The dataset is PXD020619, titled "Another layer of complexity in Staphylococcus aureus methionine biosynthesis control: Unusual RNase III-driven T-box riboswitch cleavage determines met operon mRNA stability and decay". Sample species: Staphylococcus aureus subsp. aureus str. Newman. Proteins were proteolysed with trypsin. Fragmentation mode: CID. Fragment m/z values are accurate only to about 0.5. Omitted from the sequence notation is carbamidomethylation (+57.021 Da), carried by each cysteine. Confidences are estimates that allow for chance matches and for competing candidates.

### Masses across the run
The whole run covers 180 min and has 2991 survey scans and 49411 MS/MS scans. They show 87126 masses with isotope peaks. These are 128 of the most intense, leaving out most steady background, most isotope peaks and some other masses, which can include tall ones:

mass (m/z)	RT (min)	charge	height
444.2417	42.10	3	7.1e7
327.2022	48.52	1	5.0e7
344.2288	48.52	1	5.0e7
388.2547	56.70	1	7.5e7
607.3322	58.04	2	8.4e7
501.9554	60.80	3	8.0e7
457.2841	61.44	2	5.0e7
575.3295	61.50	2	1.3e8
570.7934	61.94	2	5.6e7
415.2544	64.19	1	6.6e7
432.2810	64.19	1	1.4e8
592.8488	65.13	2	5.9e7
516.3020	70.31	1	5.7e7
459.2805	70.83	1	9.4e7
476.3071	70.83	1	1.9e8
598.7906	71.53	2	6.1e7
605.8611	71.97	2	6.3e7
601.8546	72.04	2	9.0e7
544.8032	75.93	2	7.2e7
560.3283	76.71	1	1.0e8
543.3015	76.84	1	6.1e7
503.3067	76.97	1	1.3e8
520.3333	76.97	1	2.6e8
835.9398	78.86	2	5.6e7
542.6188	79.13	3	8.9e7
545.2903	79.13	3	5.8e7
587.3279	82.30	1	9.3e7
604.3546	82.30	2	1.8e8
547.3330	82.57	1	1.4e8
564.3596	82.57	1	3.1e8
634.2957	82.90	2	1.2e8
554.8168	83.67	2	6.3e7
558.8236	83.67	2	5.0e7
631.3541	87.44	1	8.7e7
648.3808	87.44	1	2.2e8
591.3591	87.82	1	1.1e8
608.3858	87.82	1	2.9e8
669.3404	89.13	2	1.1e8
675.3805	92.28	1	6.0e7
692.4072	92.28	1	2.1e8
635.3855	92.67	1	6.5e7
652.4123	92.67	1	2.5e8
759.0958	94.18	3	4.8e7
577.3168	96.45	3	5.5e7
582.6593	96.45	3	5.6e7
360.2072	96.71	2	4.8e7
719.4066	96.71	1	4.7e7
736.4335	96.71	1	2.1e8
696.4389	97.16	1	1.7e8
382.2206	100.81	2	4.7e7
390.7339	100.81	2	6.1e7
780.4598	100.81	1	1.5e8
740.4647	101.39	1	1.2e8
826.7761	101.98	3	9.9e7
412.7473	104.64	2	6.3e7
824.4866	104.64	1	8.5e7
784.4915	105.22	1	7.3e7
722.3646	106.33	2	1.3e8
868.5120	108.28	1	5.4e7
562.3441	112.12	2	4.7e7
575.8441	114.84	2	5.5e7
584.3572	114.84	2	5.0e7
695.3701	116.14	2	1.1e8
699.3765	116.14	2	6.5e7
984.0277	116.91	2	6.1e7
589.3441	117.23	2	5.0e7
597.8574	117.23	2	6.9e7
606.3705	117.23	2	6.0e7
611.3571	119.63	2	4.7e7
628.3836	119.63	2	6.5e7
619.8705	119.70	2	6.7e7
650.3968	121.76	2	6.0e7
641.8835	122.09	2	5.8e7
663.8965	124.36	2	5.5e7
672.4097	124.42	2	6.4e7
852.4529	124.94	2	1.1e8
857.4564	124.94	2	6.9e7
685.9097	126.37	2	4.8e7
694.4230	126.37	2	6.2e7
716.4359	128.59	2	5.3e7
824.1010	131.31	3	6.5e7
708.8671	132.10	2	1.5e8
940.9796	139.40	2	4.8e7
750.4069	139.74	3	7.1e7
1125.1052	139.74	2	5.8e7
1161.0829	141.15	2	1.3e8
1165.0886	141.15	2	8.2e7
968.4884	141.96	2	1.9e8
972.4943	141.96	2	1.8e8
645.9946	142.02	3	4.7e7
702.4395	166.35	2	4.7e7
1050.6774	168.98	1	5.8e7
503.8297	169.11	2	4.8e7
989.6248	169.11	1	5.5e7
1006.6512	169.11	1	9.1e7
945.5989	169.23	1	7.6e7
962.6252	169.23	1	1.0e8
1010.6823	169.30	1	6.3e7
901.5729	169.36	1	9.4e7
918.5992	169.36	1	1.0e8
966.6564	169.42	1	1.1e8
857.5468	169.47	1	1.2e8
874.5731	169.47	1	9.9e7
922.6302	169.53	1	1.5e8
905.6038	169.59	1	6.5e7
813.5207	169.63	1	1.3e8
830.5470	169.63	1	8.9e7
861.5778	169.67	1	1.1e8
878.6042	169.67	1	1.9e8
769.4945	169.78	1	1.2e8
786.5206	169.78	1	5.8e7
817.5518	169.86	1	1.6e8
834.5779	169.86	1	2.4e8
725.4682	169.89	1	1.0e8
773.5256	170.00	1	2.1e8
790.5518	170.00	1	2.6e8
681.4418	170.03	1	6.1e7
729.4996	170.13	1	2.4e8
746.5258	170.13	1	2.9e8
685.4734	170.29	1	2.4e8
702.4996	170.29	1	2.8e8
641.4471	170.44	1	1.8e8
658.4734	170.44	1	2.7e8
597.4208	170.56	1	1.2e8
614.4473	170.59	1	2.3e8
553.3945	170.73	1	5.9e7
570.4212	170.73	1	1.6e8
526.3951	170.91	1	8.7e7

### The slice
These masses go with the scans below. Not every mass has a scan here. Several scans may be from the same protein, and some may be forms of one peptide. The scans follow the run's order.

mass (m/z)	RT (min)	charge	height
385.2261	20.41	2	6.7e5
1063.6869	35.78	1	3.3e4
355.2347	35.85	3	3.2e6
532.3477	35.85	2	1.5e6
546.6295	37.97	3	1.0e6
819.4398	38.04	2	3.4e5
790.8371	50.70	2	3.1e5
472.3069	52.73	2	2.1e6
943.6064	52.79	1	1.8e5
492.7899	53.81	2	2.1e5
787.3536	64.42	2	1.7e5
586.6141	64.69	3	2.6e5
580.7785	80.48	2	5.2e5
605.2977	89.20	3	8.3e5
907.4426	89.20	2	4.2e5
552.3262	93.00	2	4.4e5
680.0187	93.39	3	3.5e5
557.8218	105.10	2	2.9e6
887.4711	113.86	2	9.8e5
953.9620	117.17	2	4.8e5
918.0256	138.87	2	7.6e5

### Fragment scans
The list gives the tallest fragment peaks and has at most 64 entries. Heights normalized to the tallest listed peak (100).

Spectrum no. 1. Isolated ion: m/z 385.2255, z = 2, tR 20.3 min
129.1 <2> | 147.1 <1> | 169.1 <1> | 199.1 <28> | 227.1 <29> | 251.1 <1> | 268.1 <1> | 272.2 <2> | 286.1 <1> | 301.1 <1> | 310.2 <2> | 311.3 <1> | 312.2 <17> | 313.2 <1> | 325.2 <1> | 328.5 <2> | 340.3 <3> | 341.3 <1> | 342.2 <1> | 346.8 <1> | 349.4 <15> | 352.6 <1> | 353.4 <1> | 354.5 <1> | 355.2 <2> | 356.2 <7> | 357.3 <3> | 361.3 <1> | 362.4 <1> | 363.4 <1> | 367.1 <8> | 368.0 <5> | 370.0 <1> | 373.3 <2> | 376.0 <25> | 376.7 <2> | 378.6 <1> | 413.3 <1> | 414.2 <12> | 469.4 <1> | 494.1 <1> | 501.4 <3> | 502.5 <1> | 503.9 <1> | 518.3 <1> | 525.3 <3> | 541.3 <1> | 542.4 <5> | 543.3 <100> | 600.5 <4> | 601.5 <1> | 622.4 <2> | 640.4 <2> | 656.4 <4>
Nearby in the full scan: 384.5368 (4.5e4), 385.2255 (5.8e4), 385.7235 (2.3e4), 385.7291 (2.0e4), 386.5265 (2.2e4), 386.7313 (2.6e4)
Explained peaks: 414.2 [y4] | 543.3 [y5] | 656.4 [y6] | 227.1 [b2] | 356.2 [b3] | 340.3 [y3-NH3] | 525.3 [y5-H2O] | 199.1 [a2] | 376.0 [precursor-H2O++]
Rank 1: IIEGTAR[Label:13C(6)15N(4)]
Estimated confidence: 95%
Source protein: Large ribosomal subunit protein uL11 (rplK, P0A0F1)

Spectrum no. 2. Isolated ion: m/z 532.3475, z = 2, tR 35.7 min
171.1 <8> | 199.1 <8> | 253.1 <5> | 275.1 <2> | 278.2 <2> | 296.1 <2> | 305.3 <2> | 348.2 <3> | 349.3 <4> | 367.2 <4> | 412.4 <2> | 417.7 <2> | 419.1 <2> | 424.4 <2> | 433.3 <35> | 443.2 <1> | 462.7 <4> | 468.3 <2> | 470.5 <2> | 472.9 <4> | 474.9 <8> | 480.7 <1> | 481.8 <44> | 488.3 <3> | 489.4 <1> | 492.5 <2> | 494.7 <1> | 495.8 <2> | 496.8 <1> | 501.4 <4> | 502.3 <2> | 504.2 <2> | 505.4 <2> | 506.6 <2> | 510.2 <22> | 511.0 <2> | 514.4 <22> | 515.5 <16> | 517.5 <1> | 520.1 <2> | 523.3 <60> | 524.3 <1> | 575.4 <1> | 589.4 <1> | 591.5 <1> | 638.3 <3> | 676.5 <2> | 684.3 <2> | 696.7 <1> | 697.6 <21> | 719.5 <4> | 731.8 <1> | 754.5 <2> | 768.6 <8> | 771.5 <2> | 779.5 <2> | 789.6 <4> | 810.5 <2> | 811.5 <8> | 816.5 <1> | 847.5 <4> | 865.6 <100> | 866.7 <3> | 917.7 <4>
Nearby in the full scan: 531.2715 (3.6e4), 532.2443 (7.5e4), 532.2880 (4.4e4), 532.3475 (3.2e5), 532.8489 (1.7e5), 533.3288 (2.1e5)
Explained peaks: 501.4 [y4] | 697.6 [y6] | 768.6 [y7] | 865.6 [y8] | 433.3 [y8++] | 481.8 [y9++] | 199.1 [b2] | 296.1 [b3] | 367.2 [b4] | 676.5 [b7] | 789.6 [b8] | 917.7 [b9] | 171.1 [a2] | 523.3 [precursor-H2O++] | 866.7 [y8 iso1]
Rank 1: TPPAPVLLKK
Estimated confidence: 99%
Source protein: Large ribosomal subunit protein uL11 (rplK, P0A0F1)

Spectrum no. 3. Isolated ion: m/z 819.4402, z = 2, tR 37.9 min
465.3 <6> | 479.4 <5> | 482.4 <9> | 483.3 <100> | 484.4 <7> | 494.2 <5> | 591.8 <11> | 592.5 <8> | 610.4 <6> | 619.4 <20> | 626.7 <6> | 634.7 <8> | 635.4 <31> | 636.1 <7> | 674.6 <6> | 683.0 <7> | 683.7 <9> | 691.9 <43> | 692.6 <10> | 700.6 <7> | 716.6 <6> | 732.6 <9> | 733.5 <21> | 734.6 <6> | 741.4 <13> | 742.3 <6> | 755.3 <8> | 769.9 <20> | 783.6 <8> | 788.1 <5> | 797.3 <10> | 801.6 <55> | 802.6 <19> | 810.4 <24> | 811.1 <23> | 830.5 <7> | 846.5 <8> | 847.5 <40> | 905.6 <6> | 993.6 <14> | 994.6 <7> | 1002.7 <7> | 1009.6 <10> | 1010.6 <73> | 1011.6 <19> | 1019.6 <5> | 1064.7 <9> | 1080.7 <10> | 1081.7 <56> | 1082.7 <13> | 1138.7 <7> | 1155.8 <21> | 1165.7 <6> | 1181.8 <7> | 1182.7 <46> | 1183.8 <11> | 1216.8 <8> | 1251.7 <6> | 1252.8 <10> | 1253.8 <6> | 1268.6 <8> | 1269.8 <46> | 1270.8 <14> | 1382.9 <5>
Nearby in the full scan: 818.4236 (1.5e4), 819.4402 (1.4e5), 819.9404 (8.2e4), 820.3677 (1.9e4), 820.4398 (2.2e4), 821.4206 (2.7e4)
Explained peaks: 483.3 [y4] | 619.4 [y5] | 733.5 [y6] | 847.5 [y7] | 1010.6 [y8] | 1081.7 [y9] | 1182.7 [y10] | 1269.8 [y11] | 635.4 [y11++] | 1382.9 [y12] | 691.9 [y12++] | 741.4 [y13++] | 769.9 [y14++] | 905.6 [b9] | 1019.6 [b10] | 1155.8 [b11] | 1252.8 [b12] | 465.3 [y4-H2O] | 716.6 [y6-NH3] | 830.5 [y7-NH3] | 993.6 [y8-NH3] | 1165.7 [y10-NH3] | 1251.7 [y11-H2O] | 683.0 [y12-H2O++] | 732.6 [y13-H2O++] | 610.4 [b7-H2O] | 1002.7 [b10-NH3] | 1138.7 [b11-NH3] | 810.4 [precursor-H2O++] | 484.4 [y4 iso1] | 734.6 [y6 iso1] | 994.6 [y8-NH3 iso1] | 1011.6 [y8 iso1] | 1082.7 [y9 iso1] | 1183.8 [y10 iso1] | 1253.8 [b12 iso1] | 1270.8 [y11 iso1]
Rank 1: VGVLSTAYNNK[Label:13C(6)15N(2)]PNSR[Label:13C(6)15N(4)]
Estimated confidence: 99%
Source protein: Pyridoxamine 5'-phosphate oxidase N-terminal domain-containing protein (NWMN_2282, A0A0H3KET0)

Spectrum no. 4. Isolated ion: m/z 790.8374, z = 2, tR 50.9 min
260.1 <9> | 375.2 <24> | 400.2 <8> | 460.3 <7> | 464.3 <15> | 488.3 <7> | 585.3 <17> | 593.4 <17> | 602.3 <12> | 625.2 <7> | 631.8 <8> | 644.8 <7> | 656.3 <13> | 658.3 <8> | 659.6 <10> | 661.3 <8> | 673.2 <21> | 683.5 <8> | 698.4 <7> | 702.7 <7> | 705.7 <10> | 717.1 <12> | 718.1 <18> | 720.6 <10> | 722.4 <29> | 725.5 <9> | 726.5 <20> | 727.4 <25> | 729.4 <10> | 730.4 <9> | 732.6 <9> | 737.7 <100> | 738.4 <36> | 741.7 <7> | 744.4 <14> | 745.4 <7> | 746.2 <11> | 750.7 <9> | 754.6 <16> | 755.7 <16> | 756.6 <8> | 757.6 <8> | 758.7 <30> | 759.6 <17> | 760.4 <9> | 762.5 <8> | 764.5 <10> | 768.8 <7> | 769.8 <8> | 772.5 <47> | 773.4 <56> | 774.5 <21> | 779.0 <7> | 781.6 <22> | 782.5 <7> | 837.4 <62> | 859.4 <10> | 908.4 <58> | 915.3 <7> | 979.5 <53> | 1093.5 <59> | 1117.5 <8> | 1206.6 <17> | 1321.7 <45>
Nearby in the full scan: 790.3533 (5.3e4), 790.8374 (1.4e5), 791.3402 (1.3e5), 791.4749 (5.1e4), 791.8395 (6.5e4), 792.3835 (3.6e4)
Explained peaks: 464.3 [y4] | 593.4 [y5] | 722.4 [y6] | 837.4 [y7] | 908.4 [y8] | 979.5 [y9] | 1093.5 [y10] | 1206.6 [y11] | 1321.7 [y12] | 661.3 [y12++] | 725.5 [y13++] | 260.1 [b2] | 375.2 [b3] | 488.3 [b4] | 602.3 [b5] | 744.4 [b7] | 859.4 [b8] | 1117.5 [b10] | 585.3 [b5-NH3] | 656.3 [b6-NH3] | 727.4 [b7-NH3] | 460.3 [a4] | 745.4 [b7 iso1]
Rank 1: MQDLNAADEEAAM[Oxidation]R
Estimated confidence: 99%
Source protein: Large ribosomal subunit protein uL11 (rplK, P0A0F1)

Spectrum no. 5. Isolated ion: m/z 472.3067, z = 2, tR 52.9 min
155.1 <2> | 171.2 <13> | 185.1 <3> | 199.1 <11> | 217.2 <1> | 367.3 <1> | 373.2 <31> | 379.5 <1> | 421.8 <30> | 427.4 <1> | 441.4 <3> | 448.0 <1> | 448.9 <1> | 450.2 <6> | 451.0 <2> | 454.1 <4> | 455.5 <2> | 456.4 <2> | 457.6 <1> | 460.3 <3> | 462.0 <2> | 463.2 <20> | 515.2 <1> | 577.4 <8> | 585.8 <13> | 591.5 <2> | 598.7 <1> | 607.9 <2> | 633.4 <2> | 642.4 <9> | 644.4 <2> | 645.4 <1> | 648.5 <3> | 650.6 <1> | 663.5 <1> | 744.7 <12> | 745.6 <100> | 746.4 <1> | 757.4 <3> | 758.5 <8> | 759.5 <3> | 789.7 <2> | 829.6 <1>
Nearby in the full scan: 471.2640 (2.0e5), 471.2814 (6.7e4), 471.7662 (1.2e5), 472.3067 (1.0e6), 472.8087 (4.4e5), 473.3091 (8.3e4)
Against scan 2, this peptide measures about 120.08 Da lighter. Recurring here: scan 2's b2, b4 and b8. Shifted by that mass, divided by the ion's charge: that scan's y6 to 577.4 (y5 here), y7 to 648.5 (y6 here), y8 to 745.6 (y7 here), y8++ to 373.2 (y7++ here), y9++ to 421.8 (y8++ here).
Explained peaks: 577.4 [y5] | 648.5 [y6] | 745.6 [y7] | 373.2 [y7++] | 421.8 [y8++] | 199.1 [b2] | 367.3 [b4] | 789.7 [b8] | 171.2 [a2] | 463.2 [precursor-H2O++] | 746.4 [y7 iso1]
Rank 1: TPPAPVLLK[Label:13C(6)15N(2)]
Estimated confidence: 99%
Source protein: Large ribosomal subunit protein uL11 (rplK, P0A0F1)

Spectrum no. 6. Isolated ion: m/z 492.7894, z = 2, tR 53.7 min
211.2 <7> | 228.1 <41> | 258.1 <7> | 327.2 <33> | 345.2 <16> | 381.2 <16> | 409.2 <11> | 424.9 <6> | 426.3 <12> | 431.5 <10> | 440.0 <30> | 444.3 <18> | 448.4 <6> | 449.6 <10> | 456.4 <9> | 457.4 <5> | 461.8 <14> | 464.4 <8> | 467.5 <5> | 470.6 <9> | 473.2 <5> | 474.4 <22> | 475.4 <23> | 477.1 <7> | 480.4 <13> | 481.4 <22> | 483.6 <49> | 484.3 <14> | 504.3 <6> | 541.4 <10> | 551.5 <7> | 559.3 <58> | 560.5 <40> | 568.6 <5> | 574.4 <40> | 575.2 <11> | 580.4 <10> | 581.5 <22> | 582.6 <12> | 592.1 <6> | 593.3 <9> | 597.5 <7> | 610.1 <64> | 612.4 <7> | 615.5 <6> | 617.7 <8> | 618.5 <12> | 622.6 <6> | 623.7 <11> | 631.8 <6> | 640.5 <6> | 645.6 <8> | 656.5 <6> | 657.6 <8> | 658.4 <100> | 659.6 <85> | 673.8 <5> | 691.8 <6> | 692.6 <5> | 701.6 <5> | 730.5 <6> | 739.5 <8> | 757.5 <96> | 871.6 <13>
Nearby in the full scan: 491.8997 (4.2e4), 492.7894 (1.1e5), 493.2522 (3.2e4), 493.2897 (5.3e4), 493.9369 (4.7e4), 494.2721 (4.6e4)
Explained peaks: 345.2 [y3] | 444.3 [y4] | 559.3 [y5] | 658.4 [y6] | 757.5 [y7] | 871.6 [y8] | 228.1 [b2] | 327.2 [b3] | 426.3 [b4] | 541.4 [b5] | 739.5 [y7-H2O] | 211.2 [b2-NH3] | 409.2 [b4-NH3] | 483.6 [precursor-H2O++]
Rank 1: INVVDVPTK
Estimated confidence: 99%
Source protein: Uncharacterized protein (NWMN_0369, A0A0H3K690)

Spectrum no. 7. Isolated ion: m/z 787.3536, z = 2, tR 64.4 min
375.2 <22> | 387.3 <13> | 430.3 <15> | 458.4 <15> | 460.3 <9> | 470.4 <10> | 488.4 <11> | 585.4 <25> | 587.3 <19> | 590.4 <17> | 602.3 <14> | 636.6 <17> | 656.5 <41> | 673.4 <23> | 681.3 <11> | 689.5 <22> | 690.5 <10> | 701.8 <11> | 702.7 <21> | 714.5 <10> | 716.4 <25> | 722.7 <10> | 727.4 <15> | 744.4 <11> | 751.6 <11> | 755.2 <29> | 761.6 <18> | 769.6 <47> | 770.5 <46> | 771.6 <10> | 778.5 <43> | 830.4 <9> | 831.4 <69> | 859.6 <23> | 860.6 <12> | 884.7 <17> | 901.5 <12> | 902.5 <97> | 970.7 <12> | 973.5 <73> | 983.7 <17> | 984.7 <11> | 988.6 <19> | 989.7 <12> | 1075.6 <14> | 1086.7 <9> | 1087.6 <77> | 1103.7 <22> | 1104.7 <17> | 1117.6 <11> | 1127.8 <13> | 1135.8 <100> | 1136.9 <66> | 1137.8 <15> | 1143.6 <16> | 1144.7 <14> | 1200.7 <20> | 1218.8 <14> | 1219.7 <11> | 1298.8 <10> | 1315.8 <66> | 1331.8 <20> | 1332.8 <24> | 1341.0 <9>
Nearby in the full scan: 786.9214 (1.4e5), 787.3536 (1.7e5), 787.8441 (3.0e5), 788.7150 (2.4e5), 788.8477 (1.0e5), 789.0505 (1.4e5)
Explained peaks: 387.3 [y3] | 458.4 [y4] | 587.3 [y5] | 716.4 [y6] | 830.4 [y7] | 901.5 [y8] | 1086.7 [y10] | 375.2 [b3] | 488.4 [b4] | 602.3 [b5] | 673.4 [b6] | 744.4 [b7] | 470.4 [b4-H2O] | 585.4 [b5-NH3] | 727.4 [b7-NH3] | 460.3 [a4] | 778.5 [precursor-H2O++]
Rank 1: MQDLNAANEEAAMR[Label:13C(6)15N(4)]
Estimated confidence: 99%
Source protein: a variant or close relative of Large ribosomal subunit protein uL11 (rplK, P0A0F1)

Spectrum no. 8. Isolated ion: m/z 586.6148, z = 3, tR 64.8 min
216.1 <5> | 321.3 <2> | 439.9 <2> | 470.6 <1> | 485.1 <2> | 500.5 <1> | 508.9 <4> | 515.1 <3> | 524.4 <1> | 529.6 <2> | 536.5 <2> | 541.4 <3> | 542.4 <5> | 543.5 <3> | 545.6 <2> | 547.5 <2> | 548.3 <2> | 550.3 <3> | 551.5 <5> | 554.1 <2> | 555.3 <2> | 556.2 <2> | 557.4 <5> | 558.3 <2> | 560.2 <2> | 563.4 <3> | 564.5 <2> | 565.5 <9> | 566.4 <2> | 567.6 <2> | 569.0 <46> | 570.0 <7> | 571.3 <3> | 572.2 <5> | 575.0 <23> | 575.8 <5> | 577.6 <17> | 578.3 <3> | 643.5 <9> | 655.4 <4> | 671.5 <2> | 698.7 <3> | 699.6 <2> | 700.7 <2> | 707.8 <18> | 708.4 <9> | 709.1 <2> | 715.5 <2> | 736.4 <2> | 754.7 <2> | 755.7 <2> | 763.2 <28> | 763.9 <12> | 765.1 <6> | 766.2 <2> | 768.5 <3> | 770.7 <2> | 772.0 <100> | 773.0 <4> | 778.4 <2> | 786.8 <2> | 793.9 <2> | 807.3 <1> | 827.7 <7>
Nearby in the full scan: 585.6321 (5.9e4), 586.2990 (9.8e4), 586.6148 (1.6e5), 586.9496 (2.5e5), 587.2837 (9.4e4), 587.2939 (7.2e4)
Explained peaks: 321.3 [y2] | 563.4 [y4] | 643.5 [y10++] | 707.8 [y11++] | 772.0 [y12++] | 216.1 [b2] | 577.6 [y9-NH3++] | 763.2 [y12-H2O++ or y12-NH3++]
Rank 1: SQQEDYESDILEK[Label:13C(6)15N(2)]R[Label:13C(6)15N(4)]
Estimated confidence: 45%
Source protein: Glycine betaine transporter 1 (NWMN_1261, A0A0H3K8I4), if the peptide is right

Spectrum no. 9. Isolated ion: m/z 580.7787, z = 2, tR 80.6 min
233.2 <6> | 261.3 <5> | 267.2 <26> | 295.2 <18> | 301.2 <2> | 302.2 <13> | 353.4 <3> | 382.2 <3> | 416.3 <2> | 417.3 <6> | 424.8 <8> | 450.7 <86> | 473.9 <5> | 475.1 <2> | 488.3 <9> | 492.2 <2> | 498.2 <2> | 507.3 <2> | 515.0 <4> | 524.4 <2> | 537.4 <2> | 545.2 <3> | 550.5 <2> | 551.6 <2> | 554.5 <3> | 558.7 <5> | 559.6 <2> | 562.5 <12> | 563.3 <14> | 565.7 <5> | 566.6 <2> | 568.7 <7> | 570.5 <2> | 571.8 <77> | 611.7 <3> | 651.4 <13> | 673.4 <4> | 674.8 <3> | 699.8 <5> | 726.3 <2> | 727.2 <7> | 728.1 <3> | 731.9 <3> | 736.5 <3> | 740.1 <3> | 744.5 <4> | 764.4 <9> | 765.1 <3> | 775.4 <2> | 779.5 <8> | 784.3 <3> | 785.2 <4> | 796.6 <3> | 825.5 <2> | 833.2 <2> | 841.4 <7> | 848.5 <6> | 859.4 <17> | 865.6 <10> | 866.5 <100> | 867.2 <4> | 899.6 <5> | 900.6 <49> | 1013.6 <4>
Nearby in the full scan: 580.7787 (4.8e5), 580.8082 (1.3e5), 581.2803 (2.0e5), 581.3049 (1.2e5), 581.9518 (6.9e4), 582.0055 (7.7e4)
Explained peaks: 302.2 [y2] | 417.3 [y3] | 488.3 [y4] | 651.4 [y5] | 779.5 [y6] | 866.5 [y7] | 1013.6 [y8] | 507.3 [y8++] | 295.2 [b2] | 382.2 [b3] | 673.4 [b5] | 744.5 [b6] | 859.4 [b7] | 848.5 [y7-H2O] | 424.8 [y7-H2O++] | 492.2 [b4-H2O] | 726.3 [b6-H2O] | 841.4 [b7-H2O] | 267.2 [a2] | 571.8 [precursor-H2O++]
Rank 1: FFSQYADFK[Label:13C(6)15N(2)]
Estimated confidence: 99%
Source protein: Staphylococcal tandem lipoprotein (lpl9nm, A0A0H3K710)

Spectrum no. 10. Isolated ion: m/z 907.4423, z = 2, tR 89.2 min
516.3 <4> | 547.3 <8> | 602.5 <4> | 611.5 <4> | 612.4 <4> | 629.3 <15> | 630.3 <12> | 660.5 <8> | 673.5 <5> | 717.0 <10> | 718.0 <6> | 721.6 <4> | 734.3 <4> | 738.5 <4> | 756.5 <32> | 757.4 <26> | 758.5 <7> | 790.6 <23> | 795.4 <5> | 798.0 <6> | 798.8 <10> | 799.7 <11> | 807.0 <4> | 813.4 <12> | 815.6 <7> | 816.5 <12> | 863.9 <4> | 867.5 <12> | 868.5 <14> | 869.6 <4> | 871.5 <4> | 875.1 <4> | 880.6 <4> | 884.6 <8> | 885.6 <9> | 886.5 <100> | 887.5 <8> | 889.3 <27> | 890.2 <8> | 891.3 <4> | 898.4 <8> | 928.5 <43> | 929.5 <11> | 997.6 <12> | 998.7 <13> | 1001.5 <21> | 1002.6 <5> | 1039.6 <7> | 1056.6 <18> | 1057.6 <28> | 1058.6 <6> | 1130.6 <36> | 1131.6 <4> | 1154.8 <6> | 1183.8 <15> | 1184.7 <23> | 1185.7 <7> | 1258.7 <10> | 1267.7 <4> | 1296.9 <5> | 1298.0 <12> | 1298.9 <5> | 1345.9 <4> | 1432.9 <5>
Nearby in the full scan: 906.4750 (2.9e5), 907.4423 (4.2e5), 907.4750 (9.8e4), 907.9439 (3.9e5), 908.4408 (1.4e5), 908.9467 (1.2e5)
Explained peaks: 547.3 [y4] | 660.5 [y5] | 886.5 [y7] | 1001.5 [y8] | 1130.6 [y9] | 1258.7 [y10] | 673.5 [y11++] | 1432.9 [y12] | 717.0 [y12++] | 790.6 [y13++] | 813.4 [b7] | 928.5 [b8] | 1267.7 [b11] | 868.5 [y7-H2O] | 795.4 [b7-H2O] | 898.4 [precursor-H2O++] | 869.6 [y7-H2O iso1] | 887.5 [y7 iso1] | 929.5 [b8 iso1] | 1002.6 [y8 iso1] | 1131.6 [y9 iso1]
Rank 1: SFFSSKEDPELCVLR
Estimated confidence: 99%
Source protein: Pyridoxamine 5'-phosphate oxidase N-terminal domain-containing protein (NWMN_2282, A0A0H3KET0)

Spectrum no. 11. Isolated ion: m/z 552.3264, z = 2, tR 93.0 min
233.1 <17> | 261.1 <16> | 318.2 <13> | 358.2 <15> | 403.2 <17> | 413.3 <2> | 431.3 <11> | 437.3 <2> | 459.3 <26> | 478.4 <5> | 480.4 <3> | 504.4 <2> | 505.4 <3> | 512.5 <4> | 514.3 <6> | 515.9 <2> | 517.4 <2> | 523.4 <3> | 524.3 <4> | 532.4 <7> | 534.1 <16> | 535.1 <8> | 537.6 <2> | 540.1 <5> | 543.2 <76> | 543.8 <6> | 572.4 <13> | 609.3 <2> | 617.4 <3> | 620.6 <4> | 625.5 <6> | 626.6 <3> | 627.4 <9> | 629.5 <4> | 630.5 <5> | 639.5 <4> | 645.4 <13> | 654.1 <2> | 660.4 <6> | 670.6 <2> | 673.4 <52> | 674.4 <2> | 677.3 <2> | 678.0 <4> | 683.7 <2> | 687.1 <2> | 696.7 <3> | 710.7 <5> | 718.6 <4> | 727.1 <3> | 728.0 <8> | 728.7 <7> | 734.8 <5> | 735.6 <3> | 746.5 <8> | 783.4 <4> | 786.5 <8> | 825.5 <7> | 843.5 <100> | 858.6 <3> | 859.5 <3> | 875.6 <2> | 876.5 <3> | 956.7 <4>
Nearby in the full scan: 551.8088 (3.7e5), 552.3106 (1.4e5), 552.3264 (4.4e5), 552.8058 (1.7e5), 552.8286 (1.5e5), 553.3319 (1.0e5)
Explained peaks: 358.2 [y3] | 459.3 [y4] | 572.4 [y5] | 673.4 [y6] | 786.5 [y7] | 843.5 [y8] | 956.7 [y9] | 318.2 [b3] | 431.3 [b4] | 532.4 [b5] | 645.4 [b6] | 746.5 [b7] | 413.3 [b4-H2O] | 514.3 [b5-H2O] | 627.4 [b6-H2O] | 233.1 [a2] | 403.2 [a4] | 617.4 [a6] | 261.1 [y2 or b2] | 543.2 [precursor-H2O++] | 674.4 [y6 iso1]
Rank 1: FLGLTLTPNK
Estimated confidence: 99%
Source protein: Glycine betaine transporter 1 (NWMN_1261, A0A0H3K8I4)

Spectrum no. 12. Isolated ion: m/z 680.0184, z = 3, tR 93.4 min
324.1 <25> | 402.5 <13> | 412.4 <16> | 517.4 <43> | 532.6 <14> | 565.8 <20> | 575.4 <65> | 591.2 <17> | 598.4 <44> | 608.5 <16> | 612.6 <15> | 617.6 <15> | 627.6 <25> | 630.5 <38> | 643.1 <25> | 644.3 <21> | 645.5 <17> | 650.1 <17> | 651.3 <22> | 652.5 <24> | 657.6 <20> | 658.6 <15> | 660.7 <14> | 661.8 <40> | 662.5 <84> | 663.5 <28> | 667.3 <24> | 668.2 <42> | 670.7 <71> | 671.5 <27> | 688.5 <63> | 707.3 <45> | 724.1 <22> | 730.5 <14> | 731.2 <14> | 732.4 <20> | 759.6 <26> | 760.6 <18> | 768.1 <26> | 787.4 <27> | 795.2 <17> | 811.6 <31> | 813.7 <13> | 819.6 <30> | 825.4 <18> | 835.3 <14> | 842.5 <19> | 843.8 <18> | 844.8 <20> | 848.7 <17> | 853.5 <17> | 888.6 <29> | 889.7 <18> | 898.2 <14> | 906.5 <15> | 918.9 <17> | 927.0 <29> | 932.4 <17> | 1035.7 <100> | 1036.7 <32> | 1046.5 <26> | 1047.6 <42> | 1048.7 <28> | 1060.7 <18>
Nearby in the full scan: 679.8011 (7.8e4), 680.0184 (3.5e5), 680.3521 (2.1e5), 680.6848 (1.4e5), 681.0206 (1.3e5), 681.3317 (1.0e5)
Explained peaks: 412.4 [y3] | 575.4 [y4] | 688.5 [y5] | 787.4 [y6] | 668.2 [y11++] | 819.6 [b8] | 532.6 [b10++] | 732.4 [b14++]
Rank 1: SNK[Label:13C(6)15N(2)]PGVLDDEGMVLYLNR[Label:13C(6)15N(4)]
Estimated confidence: 70%
Other contenders: SNK[Label:13C(6)15N(2)]PGVIDDEGMVLYLNR[Label:13C(6)15N(4)] (25%)
The I/L forms fit the peaks equally well.
Source protein: Staphylococcal tandem lipoprotein (lpl9nm, A0A0H3K710)

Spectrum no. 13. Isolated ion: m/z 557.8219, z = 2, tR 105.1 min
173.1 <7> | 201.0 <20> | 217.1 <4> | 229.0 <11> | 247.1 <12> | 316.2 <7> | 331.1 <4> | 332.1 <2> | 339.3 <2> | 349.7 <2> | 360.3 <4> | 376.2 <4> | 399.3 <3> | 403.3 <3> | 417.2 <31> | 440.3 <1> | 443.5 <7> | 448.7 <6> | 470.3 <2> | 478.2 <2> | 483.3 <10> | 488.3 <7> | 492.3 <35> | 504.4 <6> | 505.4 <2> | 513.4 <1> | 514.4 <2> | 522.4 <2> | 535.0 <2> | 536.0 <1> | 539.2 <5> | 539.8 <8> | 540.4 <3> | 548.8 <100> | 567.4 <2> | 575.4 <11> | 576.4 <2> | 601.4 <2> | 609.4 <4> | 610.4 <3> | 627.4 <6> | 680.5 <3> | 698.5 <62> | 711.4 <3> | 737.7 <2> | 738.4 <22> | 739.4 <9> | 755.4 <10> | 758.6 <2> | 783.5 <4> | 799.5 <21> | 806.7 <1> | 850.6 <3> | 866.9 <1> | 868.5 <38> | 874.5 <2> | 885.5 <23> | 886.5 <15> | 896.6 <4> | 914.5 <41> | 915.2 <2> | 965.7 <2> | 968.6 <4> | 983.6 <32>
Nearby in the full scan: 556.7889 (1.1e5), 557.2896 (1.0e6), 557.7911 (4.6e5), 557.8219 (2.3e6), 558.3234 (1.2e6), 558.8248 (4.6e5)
Explained peaks: 247.1 [y2] | 360.3 [y3] | 488.3 [y4] | 601.4 [y5] | 698.5 [y6] | 349.7 [y6++] | 799.5 [y7] | 914.5 [y8] | 201.0 [b2] | 316.2 [b3] | 417.2 [b4] | 627.4 [b6] | 755.4 [b7] | 868.5 [b8] | 983.6 [b9] | 492.3 [b9++] | 470.3 [y4-H2O] | 680.5 [y6-H2O] | 896.6 [y8-H2O] | 399.3 [b4-H2O] | 609.4 [b6-H2O] | 738.4 [b7-NH3] | 850.6 [b8-H2O] | 483.3 [b9-H2O++] | 173.1 [a2] | 548.8 [precursor-H2O++] | 739.4 [b7-NH3 iso1]
Rank 1: SLDTPIKIDL
Estimated confidence: 99%
Source protein: Pyridoxamine 5'-phosphate oxidase N-terminal domain-containing protein (NWMN_2282, A0A0H3KET0)

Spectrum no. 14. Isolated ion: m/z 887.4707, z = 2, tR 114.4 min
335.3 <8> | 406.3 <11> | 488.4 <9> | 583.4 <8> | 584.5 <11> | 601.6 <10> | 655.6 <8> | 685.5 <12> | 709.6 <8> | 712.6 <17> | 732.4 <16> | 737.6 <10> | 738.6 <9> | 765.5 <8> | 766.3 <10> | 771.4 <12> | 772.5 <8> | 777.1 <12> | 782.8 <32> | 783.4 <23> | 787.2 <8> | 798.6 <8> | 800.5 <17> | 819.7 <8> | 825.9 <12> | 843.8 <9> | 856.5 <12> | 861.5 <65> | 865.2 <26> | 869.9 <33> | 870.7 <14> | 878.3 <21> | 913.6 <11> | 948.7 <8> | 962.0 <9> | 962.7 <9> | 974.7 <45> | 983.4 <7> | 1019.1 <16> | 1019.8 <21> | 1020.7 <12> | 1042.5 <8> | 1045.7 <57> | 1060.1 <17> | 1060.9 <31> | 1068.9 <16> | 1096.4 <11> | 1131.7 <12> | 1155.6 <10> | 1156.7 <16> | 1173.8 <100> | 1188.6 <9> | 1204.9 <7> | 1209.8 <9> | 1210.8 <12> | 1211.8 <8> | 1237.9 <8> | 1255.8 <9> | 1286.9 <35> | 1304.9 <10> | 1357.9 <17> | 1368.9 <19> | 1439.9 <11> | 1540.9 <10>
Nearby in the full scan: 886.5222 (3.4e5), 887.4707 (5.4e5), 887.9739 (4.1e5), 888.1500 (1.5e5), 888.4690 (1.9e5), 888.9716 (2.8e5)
Explained peaks: 335.3 [y3] | 406.3 [y4] | 732.4 [y7] | 861.5 [y8] | 974.7 [y9] | 1045.7 [y10] | 1173.8 [y11] | 1286.9 [y12] | 1357.9 [y13] | 787.2 [y15++] | 488.4 [b5] | 800.5 [b8] | 913.6 [b9] | 1042.5 [b10] | 1255.8 [b12] | 1368.9 [b13] | 1439.9 [b14] | 1540.9 [b15] | 583.4 [b6-H2O] | 584.5 [b6-NH3] | 783.4 [b8-NH3] | 601.6 [y6-NH3 or b6] | 1156.7 [b11 or y11-NH3]
Rank 1: SNSQAIQAIENVLATSK
Estimated confidence: 99%
Source protein: Pyridoxamine 5'-phosphate oxidase N-terminal domain-containing protein (NWMN_2282, A0A0H3KET0)

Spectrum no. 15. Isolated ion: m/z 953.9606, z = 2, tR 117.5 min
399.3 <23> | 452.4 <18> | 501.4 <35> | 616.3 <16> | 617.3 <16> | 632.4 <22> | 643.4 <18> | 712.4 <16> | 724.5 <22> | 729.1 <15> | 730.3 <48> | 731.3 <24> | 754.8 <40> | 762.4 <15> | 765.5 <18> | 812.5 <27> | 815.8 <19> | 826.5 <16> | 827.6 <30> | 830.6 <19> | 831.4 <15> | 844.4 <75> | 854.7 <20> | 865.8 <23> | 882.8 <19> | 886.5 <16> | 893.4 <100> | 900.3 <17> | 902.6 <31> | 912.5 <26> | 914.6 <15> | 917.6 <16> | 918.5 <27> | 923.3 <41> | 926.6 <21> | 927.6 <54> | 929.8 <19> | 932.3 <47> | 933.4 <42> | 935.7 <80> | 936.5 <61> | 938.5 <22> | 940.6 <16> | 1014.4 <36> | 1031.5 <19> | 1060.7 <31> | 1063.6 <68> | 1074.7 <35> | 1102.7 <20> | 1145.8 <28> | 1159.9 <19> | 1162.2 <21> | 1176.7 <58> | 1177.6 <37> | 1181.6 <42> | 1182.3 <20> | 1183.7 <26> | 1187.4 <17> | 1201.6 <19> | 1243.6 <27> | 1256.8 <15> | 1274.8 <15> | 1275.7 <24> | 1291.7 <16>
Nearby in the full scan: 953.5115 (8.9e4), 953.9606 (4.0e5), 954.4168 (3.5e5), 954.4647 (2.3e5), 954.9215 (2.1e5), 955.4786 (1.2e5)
Explained peaks: 501.4 [y4] | 616.3 [y5] | 730.3 [y6] | 893.4 [y7] | 1063.6 [y9] | 1176.7 [y10] | 1275.7 [y11] | 632.4 [b6] | 731.3 [b7] | 844.4 [b8] | 1014.4 [b10] | 1291.7 [b12] | 712.4 [y6-H2O] | 826.5 [b8-H2O] | 940.6 [b9-NH3]
Rank 1: DNPAAYVLLGYNDTTNR[Label:13C(6)15N(4)]
Estimated confidence: 90%
Source protein: Pyridoxamine 5'-phosphate oxidase N-terminal domain-containing protein (NWMN_2282, A0A0H3KET0)

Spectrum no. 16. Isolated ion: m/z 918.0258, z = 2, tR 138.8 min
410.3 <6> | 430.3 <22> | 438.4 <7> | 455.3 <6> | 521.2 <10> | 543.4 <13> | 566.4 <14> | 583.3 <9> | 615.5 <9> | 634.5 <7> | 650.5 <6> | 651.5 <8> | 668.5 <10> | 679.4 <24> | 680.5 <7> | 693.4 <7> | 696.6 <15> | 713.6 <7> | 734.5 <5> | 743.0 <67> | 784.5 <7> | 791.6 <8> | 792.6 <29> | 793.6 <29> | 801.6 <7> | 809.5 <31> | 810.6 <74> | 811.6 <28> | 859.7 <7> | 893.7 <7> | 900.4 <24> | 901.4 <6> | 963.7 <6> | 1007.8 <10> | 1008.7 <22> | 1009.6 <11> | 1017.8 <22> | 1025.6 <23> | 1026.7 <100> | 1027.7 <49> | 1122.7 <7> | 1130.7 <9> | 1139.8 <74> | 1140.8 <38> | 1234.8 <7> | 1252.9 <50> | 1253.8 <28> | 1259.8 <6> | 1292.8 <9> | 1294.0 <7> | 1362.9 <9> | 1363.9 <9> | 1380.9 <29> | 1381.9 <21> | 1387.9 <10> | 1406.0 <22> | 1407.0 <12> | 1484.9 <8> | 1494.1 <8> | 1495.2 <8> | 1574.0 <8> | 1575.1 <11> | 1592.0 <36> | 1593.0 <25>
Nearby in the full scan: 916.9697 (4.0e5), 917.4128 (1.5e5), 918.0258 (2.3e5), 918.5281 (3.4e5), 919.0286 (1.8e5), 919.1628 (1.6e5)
Explained peaks: 430.3 [y3] | 543.4 [y4] | 713.6 [y6] | 810.6 [y7] | 1026.7 [y9] | 1139.8 [y10] | 1252.9 [y11] | 1380.9 [y12] | 1494.1 [y13] | 455.3 [b5] | 583.3 [b6] | 696.6 [b7] | 809.5 [b8] | 1025.6 [b10] | 1292.8 [b13] | 1406.0 [b14] | 1592.0 [b15] | 793.6 [y7-NH3] | 893.7 [y8-H2O] | 1234.8 [y11-H2O] | 1362.9 [y12-H2O] | 1363.9 [y12-NH3] | 859.7 [y16-H2O++] | 438.4 [b5-NH3] | 566.4 [b6-NH3] | 679.4 [b7-NH3] | 791.6 [b8-H2O] | 1387.9 [b14-H2O] | 1574.0 [b15-H2O] | 668.5 [a7] | 792.6 [b8-NH3 or y7-H2O] | 1008.7 [b10-NH3 or y9-H2O] | 680.5 [b7-NH3 iso1] | 811.6 [y7 iso1] | 1027.7 [y9 iso1] | 1140.8 [y10 iso1] | 1253.8 [y11 iso1] | 1294.0 [b13 iso1] | 1381.9 [y12 iso1] | 1407.0 [b14 iso1] | 1495.2 [y13 iso1] | 1593.0 [b15 iso1]
Rank 1: VGNALQLLDTPGILWPK
Estimated confidence: 99%
Source protein: Ribosome biogenesis GTPase A (NWMN_1153, A0A0H3KCE7)

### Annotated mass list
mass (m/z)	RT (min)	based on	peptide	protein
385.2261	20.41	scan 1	IIEGTAR[Label:13C(6)15N(4)]	rplK
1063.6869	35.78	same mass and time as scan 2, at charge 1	TPPAPVLLKK	rplK
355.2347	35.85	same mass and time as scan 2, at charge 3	TPPAPVLLKK	rplK
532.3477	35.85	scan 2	TPPAPVLLKK	rplK
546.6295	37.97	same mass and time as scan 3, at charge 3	VGVLSTAYNNK[Label:13C(6)15N(2)]PNSR[Label:13C(6)15N(4)]	Pyridoxamine 5'-phosphate oxidase N-terminal domain-containing protein (A0A0H3KET0)
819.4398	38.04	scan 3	VGVLSTAYNNK[Label:13C(6)15N(2)]PNSR[Label:13C(6)15N(4)]	Pyridoxamine 5'-phosphate oxidase N-terminal domain-containing protein (A0A0H3KET0)
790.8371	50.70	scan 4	MQDLNAADEEAAM[Oxidation]R	rplK
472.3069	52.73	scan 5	TPPAPVLLK[Label:13C(6)15N(2)]	rplK
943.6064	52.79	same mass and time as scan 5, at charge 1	TPPAPVLLK[Label:13C(6)15N(2)]	rplK
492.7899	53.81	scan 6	INVVDVPTK	Uncharacterized protein (A0A0H3K690)
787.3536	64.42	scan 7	MQDLNAANEEAAMR[Label:13C(6)15N(4)]	a variant or close relative of rplK
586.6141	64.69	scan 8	SQQEDYESDILEK[Label:13C(6)15N(2)]R[Label:13C(6)15N(4)] (only a guess)	Glycine betaine transporter 1 (A0A0H3K8I4), if the peptide is right
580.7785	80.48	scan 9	FFSQYADFK[Label:13C(6)15N(2)]	lpl9nm
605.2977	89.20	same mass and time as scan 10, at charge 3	SFFSSKEDPELCVLR	Pyridoxamine 5'-phosphate oxidase N-terminal domain-containing protein (A0A0H3KET0)
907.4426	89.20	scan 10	SFFSSKEDPELCVLR	Pyridoxamine 5'-phosphate oxidase N-terminal domain-containing protein (A0A0H3KET0)
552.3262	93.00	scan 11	FLGLTLTPNK	Glycine betaine transporter 1 (A0A0H3K8I4)
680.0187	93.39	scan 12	SNK[Label:13C(6)15N(2)]PGVLDDEGMVLYLNR[Label:13C(6)15N(4)] (I or L uncertain)	lpl9nm
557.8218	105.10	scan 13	SLDTPIKIDL	Pyridoxamine 5'-phosphate oxidase N-terminal domain-containing protein (A0A0H3KET0)
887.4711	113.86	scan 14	SNSQAIQAIENVLATSK	Pyridoxamine 5'-phosphate oxidase N-terminal domain-containing protein (A0A0H3KET0)
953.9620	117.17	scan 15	DNPAAYVLLGYNDTTNR[Label:13C(6)15N(4)]	Pyridoxamine 5'-phosphate oxidase N-terminal domain-containing protein (A0A0H3KET0)
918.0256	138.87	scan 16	VGNALQLLDTPGILWPK	Ribosome biogenesis GTPase A (A0A0H3KCE7)

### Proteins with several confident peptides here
- Scans 1, 2, 4, 5 and 7: 5 peptides of Large ribosomal subunit protein uL11 (rplK, P0A0F1) or of its close relatives.
- Scans 3, 10, 13, 14 and 15: 5 peptides of Pyridoxamine 5'-phosphate oxidase N-terminal domain-containing protein (NWMN_2282, A0A0H3KET0). These scans cover residues 2-33, 60-76, 104-118 and 131-140 of its 140 residues.
- Scans 9 and 12: 2 peptides of Staphylococcal tandem lipoprotein (lpl9nm, A0A0H3K710). These scans cover residues 93-110 and 166-174 of its 270 residues.